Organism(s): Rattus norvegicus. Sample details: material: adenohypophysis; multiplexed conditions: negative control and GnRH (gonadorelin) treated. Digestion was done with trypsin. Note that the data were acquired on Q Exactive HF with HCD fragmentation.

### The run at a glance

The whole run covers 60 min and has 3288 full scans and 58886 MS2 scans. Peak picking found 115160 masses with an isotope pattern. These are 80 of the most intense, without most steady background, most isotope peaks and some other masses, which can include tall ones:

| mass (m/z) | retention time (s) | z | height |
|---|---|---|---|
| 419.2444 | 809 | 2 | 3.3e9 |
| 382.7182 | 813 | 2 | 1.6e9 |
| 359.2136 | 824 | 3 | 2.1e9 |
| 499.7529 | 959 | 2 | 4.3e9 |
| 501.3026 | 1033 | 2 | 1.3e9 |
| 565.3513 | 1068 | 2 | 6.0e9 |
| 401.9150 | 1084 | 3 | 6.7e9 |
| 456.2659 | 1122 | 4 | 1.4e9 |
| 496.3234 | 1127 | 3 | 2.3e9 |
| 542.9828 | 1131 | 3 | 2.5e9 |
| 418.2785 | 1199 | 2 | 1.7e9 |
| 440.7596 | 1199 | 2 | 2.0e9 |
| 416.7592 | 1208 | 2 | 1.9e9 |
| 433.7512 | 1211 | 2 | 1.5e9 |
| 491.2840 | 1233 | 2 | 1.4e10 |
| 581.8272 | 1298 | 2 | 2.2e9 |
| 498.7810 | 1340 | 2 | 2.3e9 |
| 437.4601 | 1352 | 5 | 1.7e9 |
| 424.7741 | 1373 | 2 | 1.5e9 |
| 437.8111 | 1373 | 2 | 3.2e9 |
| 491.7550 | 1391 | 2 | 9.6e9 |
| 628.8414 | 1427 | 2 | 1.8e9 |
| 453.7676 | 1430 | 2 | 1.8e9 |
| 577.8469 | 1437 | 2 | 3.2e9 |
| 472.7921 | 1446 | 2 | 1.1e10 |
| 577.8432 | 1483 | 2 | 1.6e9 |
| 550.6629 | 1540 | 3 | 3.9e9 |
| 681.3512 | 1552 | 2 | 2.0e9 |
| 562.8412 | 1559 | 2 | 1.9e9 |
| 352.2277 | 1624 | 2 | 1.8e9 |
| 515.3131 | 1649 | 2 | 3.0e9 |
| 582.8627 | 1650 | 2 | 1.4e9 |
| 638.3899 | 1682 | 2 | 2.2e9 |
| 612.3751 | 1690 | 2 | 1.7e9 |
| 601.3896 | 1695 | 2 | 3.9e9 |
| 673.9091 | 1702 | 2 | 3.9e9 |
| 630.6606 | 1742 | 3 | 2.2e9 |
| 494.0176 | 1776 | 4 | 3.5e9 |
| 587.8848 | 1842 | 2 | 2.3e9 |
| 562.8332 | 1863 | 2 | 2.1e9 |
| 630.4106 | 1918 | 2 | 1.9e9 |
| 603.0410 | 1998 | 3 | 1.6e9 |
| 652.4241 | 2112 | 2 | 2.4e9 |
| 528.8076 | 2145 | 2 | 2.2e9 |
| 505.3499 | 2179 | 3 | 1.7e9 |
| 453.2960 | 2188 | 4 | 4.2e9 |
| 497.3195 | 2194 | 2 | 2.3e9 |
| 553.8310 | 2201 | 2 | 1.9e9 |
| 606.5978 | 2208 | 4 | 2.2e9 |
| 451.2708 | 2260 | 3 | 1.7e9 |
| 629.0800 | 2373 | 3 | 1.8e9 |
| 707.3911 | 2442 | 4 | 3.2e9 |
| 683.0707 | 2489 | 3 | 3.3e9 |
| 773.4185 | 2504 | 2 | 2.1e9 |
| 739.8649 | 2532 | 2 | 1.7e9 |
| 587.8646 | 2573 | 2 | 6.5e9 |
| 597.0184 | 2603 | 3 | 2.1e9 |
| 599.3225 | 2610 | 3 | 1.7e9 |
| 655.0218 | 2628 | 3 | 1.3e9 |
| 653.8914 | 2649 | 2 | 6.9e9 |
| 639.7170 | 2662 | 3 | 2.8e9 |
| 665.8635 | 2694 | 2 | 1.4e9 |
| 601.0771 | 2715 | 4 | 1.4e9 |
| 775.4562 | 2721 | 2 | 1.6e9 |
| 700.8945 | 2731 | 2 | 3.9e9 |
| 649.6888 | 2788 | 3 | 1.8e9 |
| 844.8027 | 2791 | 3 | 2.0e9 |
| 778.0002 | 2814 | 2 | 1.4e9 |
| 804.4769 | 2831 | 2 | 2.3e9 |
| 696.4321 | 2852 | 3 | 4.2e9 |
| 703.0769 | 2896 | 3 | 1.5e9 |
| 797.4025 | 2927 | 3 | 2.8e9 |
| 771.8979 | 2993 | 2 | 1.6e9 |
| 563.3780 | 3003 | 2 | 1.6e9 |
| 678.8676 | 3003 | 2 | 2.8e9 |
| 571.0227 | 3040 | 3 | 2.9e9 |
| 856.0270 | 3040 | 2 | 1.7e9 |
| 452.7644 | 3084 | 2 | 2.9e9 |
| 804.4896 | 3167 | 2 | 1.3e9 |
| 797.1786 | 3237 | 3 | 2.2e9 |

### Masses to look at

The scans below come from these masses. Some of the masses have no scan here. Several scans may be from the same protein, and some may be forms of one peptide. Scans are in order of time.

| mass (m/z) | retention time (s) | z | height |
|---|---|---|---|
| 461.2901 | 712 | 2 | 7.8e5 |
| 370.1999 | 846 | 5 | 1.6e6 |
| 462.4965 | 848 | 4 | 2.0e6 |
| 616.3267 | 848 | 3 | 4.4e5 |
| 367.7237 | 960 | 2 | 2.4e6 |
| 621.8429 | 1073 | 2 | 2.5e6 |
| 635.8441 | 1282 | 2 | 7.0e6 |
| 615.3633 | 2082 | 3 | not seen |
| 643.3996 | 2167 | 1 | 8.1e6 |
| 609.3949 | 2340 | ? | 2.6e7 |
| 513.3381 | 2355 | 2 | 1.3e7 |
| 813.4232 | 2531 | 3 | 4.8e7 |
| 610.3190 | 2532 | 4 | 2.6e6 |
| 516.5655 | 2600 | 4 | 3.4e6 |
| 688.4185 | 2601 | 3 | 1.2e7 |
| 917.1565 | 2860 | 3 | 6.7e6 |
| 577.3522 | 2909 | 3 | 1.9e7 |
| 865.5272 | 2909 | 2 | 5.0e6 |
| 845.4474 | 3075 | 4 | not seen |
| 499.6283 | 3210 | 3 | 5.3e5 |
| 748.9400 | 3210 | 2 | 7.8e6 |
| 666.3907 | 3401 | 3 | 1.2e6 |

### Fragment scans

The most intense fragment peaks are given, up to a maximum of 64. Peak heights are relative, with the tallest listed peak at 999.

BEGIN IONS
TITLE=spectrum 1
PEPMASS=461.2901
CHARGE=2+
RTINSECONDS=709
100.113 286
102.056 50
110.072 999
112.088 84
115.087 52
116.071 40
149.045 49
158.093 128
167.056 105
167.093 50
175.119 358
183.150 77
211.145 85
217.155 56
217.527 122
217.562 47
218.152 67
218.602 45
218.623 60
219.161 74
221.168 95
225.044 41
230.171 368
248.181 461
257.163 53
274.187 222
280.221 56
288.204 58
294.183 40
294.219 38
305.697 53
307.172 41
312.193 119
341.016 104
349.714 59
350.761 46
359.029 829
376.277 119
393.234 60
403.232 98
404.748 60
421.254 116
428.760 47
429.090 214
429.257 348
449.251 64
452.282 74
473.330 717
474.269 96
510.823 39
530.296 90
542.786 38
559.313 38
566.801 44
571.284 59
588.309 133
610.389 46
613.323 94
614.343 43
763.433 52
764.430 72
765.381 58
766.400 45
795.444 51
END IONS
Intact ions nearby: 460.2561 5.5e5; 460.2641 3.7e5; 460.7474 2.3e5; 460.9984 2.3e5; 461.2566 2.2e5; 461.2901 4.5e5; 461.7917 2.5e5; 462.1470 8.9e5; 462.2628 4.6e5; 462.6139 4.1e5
Match: unassigned

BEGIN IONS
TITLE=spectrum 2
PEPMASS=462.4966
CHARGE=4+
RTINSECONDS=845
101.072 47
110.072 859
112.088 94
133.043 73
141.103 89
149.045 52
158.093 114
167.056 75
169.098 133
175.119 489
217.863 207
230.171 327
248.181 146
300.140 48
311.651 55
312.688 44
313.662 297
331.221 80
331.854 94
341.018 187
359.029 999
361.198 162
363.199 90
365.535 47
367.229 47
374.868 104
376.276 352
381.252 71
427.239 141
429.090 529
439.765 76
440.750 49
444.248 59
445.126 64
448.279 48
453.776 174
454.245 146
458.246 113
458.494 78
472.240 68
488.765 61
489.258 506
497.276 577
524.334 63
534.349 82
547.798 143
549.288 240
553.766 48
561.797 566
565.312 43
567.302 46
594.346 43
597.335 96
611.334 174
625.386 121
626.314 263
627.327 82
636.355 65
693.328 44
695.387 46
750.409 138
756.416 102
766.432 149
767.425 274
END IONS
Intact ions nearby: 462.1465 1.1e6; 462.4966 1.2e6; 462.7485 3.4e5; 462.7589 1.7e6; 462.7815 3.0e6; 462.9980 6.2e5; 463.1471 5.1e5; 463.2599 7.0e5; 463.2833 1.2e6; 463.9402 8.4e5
Match: [+229.1629]-RNQLHDEVHQWR
Match confidence: high, 99%
Lower-ranked matches: none
Protein: Neuroendocrine convertase 2 (Pcsk2, P28841)
Interpreted peaks: 110.07 imm(H), 497.28 b6^2, 561.80 b7^2, 489.26 y3, 175.12 y1, 230.17 intact tag, 313.66 y4^2, 626.31 y4, 611.33 b8^2, 361.20 y2, 158.09 y1-17, 458.25 parent-17^4, 374.87 b7^3, 331.85 b6^3, 112.09 imm(R-17), 363.20 y5^2, 458.49 parent-17^4 iso1, 439.77 b5^2, 488.77 b6-17^2, 553.77 y8^2, 101.07 imm(Q)

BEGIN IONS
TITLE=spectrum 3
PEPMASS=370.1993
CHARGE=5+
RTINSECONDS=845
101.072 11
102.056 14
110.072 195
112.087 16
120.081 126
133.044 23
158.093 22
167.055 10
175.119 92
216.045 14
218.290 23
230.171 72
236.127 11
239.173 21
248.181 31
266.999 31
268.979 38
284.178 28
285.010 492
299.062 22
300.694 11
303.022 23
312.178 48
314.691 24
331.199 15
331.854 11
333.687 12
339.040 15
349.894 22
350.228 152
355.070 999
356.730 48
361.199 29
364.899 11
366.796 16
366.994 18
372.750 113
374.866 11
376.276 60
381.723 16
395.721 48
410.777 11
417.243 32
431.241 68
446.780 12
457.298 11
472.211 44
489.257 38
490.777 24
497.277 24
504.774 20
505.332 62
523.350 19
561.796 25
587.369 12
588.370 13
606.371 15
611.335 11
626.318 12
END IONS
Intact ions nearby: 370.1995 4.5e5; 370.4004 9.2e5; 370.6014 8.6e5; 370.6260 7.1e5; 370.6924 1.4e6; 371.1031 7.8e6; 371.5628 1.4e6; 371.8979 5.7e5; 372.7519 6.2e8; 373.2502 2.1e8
Same neutral mass as scan 2, at another charge and at about the same time. The peaks in common include that scan's b6^3, b7^2, b7^3, b8^2, y1, y2, y3 and y4.
Match: [+229.1629]-RNQLHDEVHQWR
Match confidence: high, 99%
Lower-ranked matches: none
Protein: Neuroendocrine convertase 2 (Pcsk2, P28841)
Interpreted peaks: 110.07 imm(H), 175.12 y1, 230.17 intact tag, 489.26 y3, 361.20 y2, 561.80 b7^2, 497.28 b6^2, 314.69 b3^2, 158.09 y1-17, 366.99 parent-17^5 iso1, 366.80 parent-17^5, 112.09 imm(R-17), 102.06 imm(E), 626.32 y4, 374.87 b7^3, 331.85 b6^3, 611.34 b8^2, 101.07 imm(Q)

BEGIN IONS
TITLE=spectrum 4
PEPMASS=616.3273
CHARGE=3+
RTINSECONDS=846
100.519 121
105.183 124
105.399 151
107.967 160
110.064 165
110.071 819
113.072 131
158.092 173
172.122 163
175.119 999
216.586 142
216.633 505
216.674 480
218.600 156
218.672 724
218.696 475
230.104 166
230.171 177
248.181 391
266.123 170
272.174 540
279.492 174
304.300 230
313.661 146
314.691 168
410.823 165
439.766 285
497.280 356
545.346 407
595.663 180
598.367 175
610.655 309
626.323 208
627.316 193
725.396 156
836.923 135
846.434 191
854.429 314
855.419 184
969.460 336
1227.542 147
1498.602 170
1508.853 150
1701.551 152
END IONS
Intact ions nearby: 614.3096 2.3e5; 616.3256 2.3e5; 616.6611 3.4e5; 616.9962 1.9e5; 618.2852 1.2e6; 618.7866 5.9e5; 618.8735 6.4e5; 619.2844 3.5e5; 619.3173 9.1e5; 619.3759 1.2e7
The same neutral mass as scan 3, in a different charge state and at about the same time. The peaks in common include that scan's b3^2, b6^2, y1 and y4.
Match: [+229.1629]-RNQLHDEVHQWR
Match confidence: high, 99%
Lower-ranked matches: none
Protein: Neuroendocrine convertase 2 (Pcsk2, P28841)
Interpreted peaks: 175.12 y1, 110.07 imm(H), 497.28 b6^2, 969.46 y7, 854.43 y6, 610.66 parent-17^3, 439.77 b5^2, 626.32 y4, 230.17 intact tag, 158.09 y1-17, 314.69 b3^2, 725.40 y5, 313.66 y4^2, 836.92 b11^2

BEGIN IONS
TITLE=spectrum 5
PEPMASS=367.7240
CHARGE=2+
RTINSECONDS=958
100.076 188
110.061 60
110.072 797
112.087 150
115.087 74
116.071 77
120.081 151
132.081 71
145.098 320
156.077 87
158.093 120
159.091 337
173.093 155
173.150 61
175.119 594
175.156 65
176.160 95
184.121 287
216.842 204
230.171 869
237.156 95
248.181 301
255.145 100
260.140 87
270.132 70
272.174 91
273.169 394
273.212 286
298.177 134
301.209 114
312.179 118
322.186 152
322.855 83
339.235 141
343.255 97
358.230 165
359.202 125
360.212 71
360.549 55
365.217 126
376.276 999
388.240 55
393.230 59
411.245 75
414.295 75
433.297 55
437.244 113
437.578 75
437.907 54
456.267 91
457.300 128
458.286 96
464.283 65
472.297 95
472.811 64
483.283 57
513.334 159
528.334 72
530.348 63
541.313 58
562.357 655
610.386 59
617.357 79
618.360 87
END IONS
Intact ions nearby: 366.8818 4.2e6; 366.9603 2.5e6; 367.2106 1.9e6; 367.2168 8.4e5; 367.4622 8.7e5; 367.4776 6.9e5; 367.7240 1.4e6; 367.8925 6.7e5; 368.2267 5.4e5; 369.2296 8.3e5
Match: no confident match

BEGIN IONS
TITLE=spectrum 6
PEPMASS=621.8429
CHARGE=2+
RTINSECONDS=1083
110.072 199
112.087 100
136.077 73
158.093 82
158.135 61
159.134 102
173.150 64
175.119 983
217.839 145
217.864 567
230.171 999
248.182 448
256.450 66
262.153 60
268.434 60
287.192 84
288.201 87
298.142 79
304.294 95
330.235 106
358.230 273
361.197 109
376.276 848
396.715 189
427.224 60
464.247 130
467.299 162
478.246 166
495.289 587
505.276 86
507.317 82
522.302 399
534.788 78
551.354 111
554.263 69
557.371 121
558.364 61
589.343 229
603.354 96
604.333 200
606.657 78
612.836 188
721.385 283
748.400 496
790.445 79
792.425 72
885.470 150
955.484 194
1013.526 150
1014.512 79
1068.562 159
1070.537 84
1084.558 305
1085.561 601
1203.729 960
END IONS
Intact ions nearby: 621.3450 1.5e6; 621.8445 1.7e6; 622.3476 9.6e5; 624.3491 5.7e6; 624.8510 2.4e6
Match: [+229.1629]-GAHPEAYLR
Match confidence: high, 99%
Lower-ranked matches: none
Protein: N-acetylglucosamine-6-phosphate deacetylase (Amdhd2, Q5BJY6)
Interpreted peaks: 230.17 intact tag, 175.12 y1, 495.29 b3, 748.40 y6, 522.30 y4, 721.39 b5, 358.23 b2, 110.07 imm(H), 955.48 b7, 396.72 b6^2, 612.84 parent-18^2, 478.25 b7^2, 1068.56 b8, 361.20 b5^2, 330.24 a2, 112.09 imm(R-17), 288.20 y2, 505.28 y4-17, 287.19 b1, 158.09 y1-17, 298.14 int(PEA), 534.79 b8^2, 136.08 imm(Y), 792.43 b6

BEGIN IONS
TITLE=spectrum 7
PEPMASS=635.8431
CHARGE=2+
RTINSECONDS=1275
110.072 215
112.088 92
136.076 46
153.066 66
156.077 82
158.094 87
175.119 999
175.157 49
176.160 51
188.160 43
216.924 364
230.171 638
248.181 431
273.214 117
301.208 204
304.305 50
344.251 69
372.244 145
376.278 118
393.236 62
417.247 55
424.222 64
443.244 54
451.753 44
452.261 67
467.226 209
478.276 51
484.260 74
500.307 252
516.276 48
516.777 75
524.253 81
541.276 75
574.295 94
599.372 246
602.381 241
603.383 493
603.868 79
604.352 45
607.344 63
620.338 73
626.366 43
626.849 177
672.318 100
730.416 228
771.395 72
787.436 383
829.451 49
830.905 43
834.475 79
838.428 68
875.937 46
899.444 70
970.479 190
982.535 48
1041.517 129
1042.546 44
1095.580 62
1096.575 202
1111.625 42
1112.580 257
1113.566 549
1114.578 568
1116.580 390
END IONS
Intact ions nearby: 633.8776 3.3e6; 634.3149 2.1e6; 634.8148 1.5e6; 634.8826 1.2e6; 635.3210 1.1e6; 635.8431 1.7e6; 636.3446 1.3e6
Match: [+229.1629]-AAQVMGPPDR
Match confidence: high, 99%
Lower-ranked matches: none
Protein: Far upstream element binding protein 3 (Fubp3, G3V829)
Interpreted peaks: 175.12 y1, 230.17 intact tag, 787.44 b6, 500.31 b3, 599.37 b4, 730.42 b5, 467.23 y4-17, 301.21 b1, 1096.58 b9, 970.48 y9, 626.85 parent-18^2, 372.24 b2, 273.21 a1, 672.32 y6, 112.09 imm(R-17), 158.09 y1-17, 524.25 y5-17, 541.28 y5, 484.26 y4, 771.40 y7, 899.44 y8, 344.25 a2

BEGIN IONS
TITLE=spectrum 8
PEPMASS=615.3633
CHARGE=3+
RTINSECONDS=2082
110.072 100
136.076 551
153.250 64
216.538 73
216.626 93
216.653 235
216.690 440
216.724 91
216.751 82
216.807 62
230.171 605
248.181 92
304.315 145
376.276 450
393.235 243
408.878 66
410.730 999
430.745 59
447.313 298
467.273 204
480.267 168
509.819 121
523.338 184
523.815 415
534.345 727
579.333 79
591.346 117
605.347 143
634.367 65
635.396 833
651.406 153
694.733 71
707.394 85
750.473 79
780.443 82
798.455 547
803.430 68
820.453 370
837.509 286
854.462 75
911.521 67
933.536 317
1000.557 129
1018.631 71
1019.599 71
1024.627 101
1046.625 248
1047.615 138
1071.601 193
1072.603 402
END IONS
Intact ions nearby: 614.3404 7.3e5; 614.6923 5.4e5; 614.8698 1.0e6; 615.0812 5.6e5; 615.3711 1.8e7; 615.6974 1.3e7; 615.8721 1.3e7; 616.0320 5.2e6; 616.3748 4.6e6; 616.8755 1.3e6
Match: [+229.1629]-RVYGDIIYTSAK[+229.1629]
Match confidence: high, 99%
Lower-ranked matches: none
Protein: Succinate-semialdehyde dehydrogenase, mitochondrial (Aldh5a1, P51650)
Interpreted peaks: 410.73 b5^2, 635.40 y4, 534.35 y3, 230.17 intact tag, 136.08 imm(Y), 798.46 y5, 376.28 y1, 523.82 b7^2, 820.45 b5, 933.54 b6, 447.31 y2, 1046.63 b7, 467.27 b6^2, 605.35 b8^2, 1024.63 y7, 780.44 y5-18, 1018.63 a7, 803.43 b5-17

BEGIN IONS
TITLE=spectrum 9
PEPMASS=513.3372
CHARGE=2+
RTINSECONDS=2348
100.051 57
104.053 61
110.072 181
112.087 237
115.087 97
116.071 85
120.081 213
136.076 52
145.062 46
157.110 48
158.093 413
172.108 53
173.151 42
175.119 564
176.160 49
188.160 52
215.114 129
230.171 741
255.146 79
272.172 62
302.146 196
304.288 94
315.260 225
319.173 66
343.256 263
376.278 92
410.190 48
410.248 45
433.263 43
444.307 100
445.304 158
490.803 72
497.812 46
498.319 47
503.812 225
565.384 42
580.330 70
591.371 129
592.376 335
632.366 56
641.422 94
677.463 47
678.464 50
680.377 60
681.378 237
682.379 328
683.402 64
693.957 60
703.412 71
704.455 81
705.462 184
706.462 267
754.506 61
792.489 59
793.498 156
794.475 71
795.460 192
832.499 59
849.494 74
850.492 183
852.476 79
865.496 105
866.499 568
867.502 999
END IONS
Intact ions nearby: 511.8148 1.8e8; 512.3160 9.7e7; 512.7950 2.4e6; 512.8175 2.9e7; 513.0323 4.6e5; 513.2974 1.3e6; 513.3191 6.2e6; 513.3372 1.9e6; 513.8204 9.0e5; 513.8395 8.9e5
Match: no peptide assigned

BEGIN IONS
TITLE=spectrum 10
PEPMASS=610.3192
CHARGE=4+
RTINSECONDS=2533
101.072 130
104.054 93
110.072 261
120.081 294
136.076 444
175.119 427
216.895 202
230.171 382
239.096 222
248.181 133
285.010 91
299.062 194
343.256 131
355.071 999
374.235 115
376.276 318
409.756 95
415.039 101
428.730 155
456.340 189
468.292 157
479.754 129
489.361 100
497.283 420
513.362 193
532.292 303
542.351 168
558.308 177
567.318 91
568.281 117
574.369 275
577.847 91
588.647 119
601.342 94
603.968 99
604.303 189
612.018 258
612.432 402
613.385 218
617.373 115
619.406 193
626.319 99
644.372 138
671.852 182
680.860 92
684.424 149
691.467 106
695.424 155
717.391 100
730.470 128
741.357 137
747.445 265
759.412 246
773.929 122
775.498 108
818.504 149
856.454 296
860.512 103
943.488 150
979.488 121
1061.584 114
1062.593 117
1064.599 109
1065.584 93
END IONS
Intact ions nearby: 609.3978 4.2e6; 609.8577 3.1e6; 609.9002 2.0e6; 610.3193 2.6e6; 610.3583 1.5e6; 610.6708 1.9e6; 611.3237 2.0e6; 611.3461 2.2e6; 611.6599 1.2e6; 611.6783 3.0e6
Match: [+229.1629]-RGTGGVDTAATGSVFDISNLDR
Match confidence: fairly high, 90%
Lower-ranked matches: none
Protein: Creatine kinase U-type, mitochondrial (Ckmt1, Q5BJT9)
Interpreted peaks: 175.12 y1, 230.17 intact tag, 120.08 imm(F), 604.30 y5, 671.85 b13-18^2, 558.31 b10^2, 979.49 y8, 717.39 y6, 680.86 b13^2

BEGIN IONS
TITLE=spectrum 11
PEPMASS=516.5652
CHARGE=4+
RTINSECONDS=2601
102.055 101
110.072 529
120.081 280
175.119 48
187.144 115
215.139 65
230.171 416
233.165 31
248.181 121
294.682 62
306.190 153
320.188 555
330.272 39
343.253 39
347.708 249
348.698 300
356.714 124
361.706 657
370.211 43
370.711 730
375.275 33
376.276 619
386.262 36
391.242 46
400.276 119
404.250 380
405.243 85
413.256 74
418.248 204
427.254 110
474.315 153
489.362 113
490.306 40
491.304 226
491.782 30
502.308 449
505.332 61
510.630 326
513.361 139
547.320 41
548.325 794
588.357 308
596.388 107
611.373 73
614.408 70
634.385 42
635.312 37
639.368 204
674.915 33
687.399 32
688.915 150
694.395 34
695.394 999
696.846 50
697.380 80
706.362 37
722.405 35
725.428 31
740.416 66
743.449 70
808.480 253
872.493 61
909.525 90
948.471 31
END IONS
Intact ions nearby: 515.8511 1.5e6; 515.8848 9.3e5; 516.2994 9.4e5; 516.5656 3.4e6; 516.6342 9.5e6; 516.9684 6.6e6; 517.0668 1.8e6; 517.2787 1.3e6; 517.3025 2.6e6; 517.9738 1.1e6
Match: [+229.1629]-AVITEEFK[+229.1629]VPDK[+229.1629]
Match confidence: high, 99%
Lower-ranked matches: none
Protein: Far upstream element binding protein 3 (Fubp3, G3V829)
Interpreted peaks: 376.28 y1, 230.17 intact tag, 588.36 y3, 120.08 imm(F), 491.30 y2, 688.92 b8^2, 513.36 b3, 400.28 b2, 102.06 imm(E), 743.45 b5, 614.41 b4, 294.68 y3^2, 872.49 b6, 725.43 y8^2

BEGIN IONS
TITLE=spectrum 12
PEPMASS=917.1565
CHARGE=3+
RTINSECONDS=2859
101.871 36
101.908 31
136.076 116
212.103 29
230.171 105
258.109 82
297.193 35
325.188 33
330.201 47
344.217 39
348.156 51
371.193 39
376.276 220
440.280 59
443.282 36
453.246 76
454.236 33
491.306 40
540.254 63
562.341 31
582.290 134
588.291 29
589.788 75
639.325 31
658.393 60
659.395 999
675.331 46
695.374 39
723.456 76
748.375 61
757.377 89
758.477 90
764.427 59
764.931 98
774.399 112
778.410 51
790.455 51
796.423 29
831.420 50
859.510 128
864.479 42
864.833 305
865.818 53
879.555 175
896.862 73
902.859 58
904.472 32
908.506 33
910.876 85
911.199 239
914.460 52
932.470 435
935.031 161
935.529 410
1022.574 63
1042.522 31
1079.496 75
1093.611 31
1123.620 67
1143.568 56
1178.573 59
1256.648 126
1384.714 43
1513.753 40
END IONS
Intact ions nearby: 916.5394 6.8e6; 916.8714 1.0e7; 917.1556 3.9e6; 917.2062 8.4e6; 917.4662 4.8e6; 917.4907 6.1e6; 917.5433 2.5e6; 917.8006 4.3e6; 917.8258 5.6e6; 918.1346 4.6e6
Match: [+229.1629]-GDWSVGTPGGIQEITYTVPADK[+229.1629]
Match confidence: high, 99%
Lower-ranked matches: none
Protein: Far upstream element binding protein 3 (Fubp3, G3V829)
Interpreted peaks: 659.40 y4, 932.47 b7, 376.28 y1, 582.29 int(PGGIQE), 859.51 y6, 1256.65 b11, 136.08 imm(Y), 774.40 b5, 230.17 intact tag, 258.11 int(QE), 453.25 int(PGGIQ), 1123.62 y8, 1022.57 y7, 1143.57 b10, 914.46 b7-18, 831.42 b6, 330.20 y4^2, 675.33 b4, 1384.71 b12, 491.31 y2, 1513.75 b13, 371.19 int(IQE), 325.19 int(PGGI), 904.47 a7, 562.34 y3, 212.10 int(PGG)

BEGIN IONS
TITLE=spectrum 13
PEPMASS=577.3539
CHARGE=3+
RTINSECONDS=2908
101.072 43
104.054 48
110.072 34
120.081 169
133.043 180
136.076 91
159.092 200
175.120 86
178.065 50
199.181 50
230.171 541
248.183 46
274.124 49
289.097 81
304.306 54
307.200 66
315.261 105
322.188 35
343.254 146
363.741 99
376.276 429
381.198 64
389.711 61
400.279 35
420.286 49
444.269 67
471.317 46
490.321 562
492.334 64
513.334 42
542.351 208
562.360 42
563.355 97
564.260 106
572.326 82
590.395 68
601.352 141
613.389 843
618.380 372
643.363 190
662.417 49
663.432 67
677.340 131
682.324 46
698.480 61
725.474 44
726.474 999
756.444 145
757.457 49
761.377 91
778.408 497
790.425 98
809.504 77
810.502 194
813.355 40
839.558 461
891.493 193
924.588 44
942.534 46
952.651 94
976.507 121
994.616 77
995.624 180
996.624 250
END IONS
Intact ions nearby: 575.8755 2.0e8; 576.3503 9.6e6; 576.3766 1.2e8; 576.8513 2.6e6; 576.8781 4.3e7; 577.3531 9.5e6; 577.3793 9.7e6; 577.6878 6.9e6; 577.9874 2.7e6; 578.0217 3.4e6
Match: [+229.1629]-GLAAALLLC[+57.0215]QNK[+229.1629]
Match confidence: high, 98%
Lower-ranked matches: none
Protein: U4/U6.U5 tri-snRNP-associated protein 1 (Sart1, Q5XIW8)
Interpreted peaks: 726.47 b6, 613.39 b5, 490.32 y2, 230.17 intact tag, 778.41 y4, 839.56 b7, 376.28 y1, 618.38 y3, 542.35 b4, 891.49 y5, 133.04 imm(C(cam)), 601.35 y3-17, 952.65 b8, 761.38 y4-17, 289.10 int(C[+57.0215]Q), 381.20 y4-17^2, 389.71 y4^2, 698.48 a6, 274.12 int(LC[+57.0215]), 471.32 b3, 101.07 imm(Q), 400.28 b2

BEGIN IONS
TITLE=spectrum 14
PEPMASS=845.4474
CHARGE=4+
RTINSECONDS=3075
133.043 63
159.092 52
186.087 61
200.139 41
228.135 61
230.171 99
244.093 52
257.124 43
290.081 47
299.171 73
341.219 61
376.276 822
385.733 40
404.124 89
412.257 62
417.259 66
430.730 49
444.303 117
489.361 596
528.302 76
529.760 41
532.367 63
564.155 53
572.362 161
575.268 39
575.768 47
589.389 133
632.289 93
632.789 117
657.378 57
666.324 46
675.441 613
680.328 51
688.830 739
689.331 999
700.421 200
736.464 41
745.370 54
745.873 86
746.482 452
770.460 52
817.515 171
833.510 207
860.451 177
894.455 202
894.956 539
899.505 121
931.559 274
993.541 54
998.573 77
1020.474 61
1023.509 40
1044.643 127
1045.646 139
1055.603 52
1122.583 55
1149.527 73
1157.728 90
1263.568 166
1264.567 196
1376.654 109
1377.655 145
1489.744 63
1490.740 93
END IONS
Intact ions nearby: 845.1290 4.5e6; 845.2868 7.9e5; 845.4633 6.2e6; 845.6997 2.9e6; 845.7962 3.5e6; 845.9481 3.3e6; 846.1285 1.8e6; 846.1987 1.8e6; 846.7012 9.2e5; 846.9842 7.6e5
Match: [+229.1629]-VAEQLEVGM[+15.9949]VGVNEGLISSVEC[+57.0215]PFGGVK[+229.1629]
Match confidence: fairly high, 90%
Lower-ranked matches: none
Protein: Succinate-semialdehyde dehydrogenase, mitochondrial (Aldh5a1, P51650)
Interpreted peaks: 376.28 y1, 833.51 y6, 572.36 y4-17, 589.39 y4, 899.51 b6, 230.17 intact tag, 998.57 b7, 417.26 y6^2, 532.37 y3, 133.04 imm(C(cam)), 657.38 b4, 1122.58 y8, 993.54 y7, 770.46 b5, 1055.60 b8, 736.46 y5
Probably mixed in: [+229.1629]-TIQQC[+57.0215]C[+57.0215]ENILLNAAWLK[+229.1629] (3+), giving 444.30 b2, 489.36 y2, 675.44 y3, 700.42 b4, 746.48 y4, 817.52 y5, 860.45 b5, 931.56 y6, 1044.64 y7, 1149.53 b7, 1157.73 y8, 1263.57 b8, 1376.65 b9, 1489.74 b10

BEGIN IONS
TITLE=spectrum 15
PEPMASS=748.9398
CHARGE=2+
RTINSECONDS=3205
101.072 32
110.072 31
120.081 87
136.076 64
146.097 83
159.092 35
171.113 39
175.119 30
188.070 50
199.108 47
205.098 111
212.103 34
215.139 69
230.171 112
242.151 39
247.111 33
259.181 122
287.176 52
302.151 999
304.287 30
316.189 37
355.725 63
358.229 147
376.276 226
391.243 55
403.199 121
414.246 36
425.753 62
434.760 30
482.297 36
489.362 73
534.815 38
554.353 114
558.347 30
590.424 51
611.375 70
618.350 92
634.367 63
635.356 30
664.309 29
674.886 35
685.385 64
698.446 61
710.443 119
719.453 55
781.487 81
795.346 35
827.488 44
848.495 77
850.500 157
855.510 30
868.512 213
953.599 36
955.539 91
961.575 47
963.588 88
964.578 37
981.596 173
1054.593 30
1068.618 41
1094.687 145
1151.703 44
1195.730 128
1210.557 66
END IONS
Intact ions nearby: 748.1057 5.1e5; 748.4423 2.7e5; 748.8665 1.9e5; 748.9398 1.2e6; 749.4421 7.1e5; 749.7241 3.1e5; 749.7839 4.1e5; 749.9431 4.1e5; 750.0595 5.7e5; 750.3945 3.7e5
Match: [+229.1629]-QPVGVASIITPW
Match confidence: high, 99%
Lower-ranked matches: none
Protein: Succinate-semialdehyde dehydrogenase, mitochondrial (Aldh5a1, P51650)
Interpreted peaks: 302.15 y2, 868.51 b7, 981.60 b8, 850.50 b7-18, 358.23 b1, 1094.69 b9, 1195.73 b10, 403.20 y3, 710.44 b5, 554.35 b3, 230.17 intact tag, 205.10 y1, 963.59 b8-18, 781.49 b6, 611.38 b4, 215.14 int(IT), 199.11 int(TP), 171.11 int(VA), 964.58 b8-17, 953.60 a8, 159.09 imm(W), 101.07 imm(Q)

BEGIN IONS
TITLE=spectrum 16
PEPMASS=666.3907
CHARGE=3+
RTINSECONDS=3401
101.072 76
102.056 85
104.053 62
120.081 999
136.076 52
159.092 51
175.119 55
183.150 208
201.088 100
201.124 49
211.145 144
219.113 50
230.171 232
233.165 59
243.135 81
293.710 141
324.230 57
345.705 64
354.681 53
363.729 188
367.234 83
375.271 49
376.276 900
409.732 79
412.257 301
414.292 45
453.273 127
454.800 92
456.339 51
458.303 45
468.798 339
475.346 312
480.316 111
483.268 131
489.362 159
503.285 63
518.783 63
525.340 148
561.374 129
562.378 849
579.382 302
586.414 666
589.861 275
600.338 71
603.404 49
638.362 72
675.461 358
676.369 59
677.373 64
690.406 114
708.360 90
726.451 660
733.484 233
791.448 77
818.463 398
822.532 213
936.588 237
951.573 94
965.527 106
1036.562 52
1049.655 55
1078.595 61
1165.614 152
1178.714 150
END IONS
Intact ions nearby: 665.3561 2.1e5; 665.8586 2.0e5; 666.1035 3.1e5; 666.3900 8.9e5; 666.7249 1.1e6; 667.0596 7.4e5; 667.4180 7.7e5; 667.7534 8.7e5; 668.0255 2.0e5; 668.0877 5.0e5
Match: [+229.1629]-ALFEQFAEVFPLK[+229.1629]
Match confidence: high, 99%
Lower-ranked matches: none
Protein: Transmembrane protein 35B (Tmem35b, D3ZYP5)
Interpreted peaks: 120.08 imm(F), 376.28 y1, 586.41 y3, 818.46 b5, 733.48 y4, 230.17 intact tag, 489.36 y2, 1165.61 b8, 293.71 y3^2, 690.41 b4, 965.53 b6, 102.06 imm(E), 101.07 imm(Q), 1036.56 b7, 414.29 b2

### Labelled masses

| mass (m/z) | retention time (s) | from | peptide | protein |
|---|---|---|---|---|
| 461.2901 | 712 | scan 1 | unknown | - |
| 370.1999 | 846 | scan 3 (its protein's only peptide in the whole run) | [+229.1629]-RNQLHDEVHQWR | Pcsk2 (rests on one peptide) |
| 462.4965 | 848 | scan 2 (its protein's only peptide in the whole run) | [+229.1629]-RNQLHDEVHQWR | Pcsk2 (rests on one peptide) |
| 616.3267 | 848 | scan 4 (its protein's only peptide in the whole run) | [+229.1629]-RNQLHDEVHQWR | Pcsk2 (rests on one peptide) |
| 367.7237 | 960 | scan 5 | unknown | - |
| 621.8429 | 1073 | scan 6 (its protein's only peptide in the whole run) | [+229.1629]-GAHPEAYLR | Amdhd2 (rests on one peptide) |
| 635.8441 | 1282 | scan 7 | [+229.1629]-AAQVMGPPDR | Fubp3 |
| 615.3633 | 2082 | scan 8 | [+229.1629]-RVYGDIIYTSAK[+229.1629] | Aldh5a1 |
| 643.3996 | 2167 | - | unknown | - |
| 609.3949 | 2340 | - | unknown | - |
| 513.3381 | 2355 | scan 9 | unknown | - |
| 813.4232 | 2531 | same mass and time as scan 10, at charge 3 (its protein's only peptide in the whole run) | [+229.1629]-RGTGGVDTAATGSVFDISNLDR | Ckmt1 (rests on one peptide) |
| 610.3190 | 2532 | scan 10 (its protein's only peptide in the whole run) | [+229.1629]-RGTGGVDTAATGSVFDISNLDR | Ckmt1 (rests on one peptide) |
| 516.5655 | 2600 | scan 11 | [+229.1629]-AVITEEFK[+229.1629]VPDK[+229.1629] | Fubp3 |
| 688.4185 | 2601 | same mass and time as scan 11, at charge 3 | [+229.1629]-AVITEEFK[+229.1629]VPDK[+229.1629] | Fubp3 |
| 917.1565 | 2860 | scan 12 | [+229.1629]-GDWSVGTPGGIQEITYTVPADK[+229.1629] | Fubp3 |
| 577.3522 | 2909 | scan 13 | [+229.1629]-GLAAALLLC[+57.0215]QNK[+229.1629] | Sart1 |
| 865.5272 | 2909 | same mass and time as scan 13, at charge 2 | [+229.1629]-GLAAALLLC[+57.0215]QNK[+229.1629] | Sart1 |
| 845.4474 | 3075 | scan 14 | [+229.1629]-VAEQLEVGM[+15.9949]VGVNEGLISSVEC[+57.0215]PFGGVK[+229.1629] | Aldh5a1 |
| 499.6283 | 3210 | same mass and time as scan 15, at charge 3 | [+229.1629]-QPVGVASIITPW | Aldh5a1 |
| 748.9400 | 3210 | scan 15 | [+229.1629]-QPVGVASIITPW | Aldh5a1 |
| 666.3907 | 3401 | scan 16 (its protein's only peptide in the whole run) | [+229.1629]-ALFEQFAEVFPLK[+229.1629] | Tmem35b (rests on one peptide) |

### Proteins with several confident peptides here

- Scans 7, 11 and 12: 3 peptides of Far upstream element binding protein 3 (Fubp3, G3V829). These scans cover residues 76-87, 300-309 and 344-365 of its 575 residues.
- Scans 8, 14 and 15: 3 peptides of Succinate-semialdehyde dehydrogenase, mitochondrial (Aldh5a1, P51650). These scans cover residues 161-172, 181-192 and 469-496 of its 523 residues.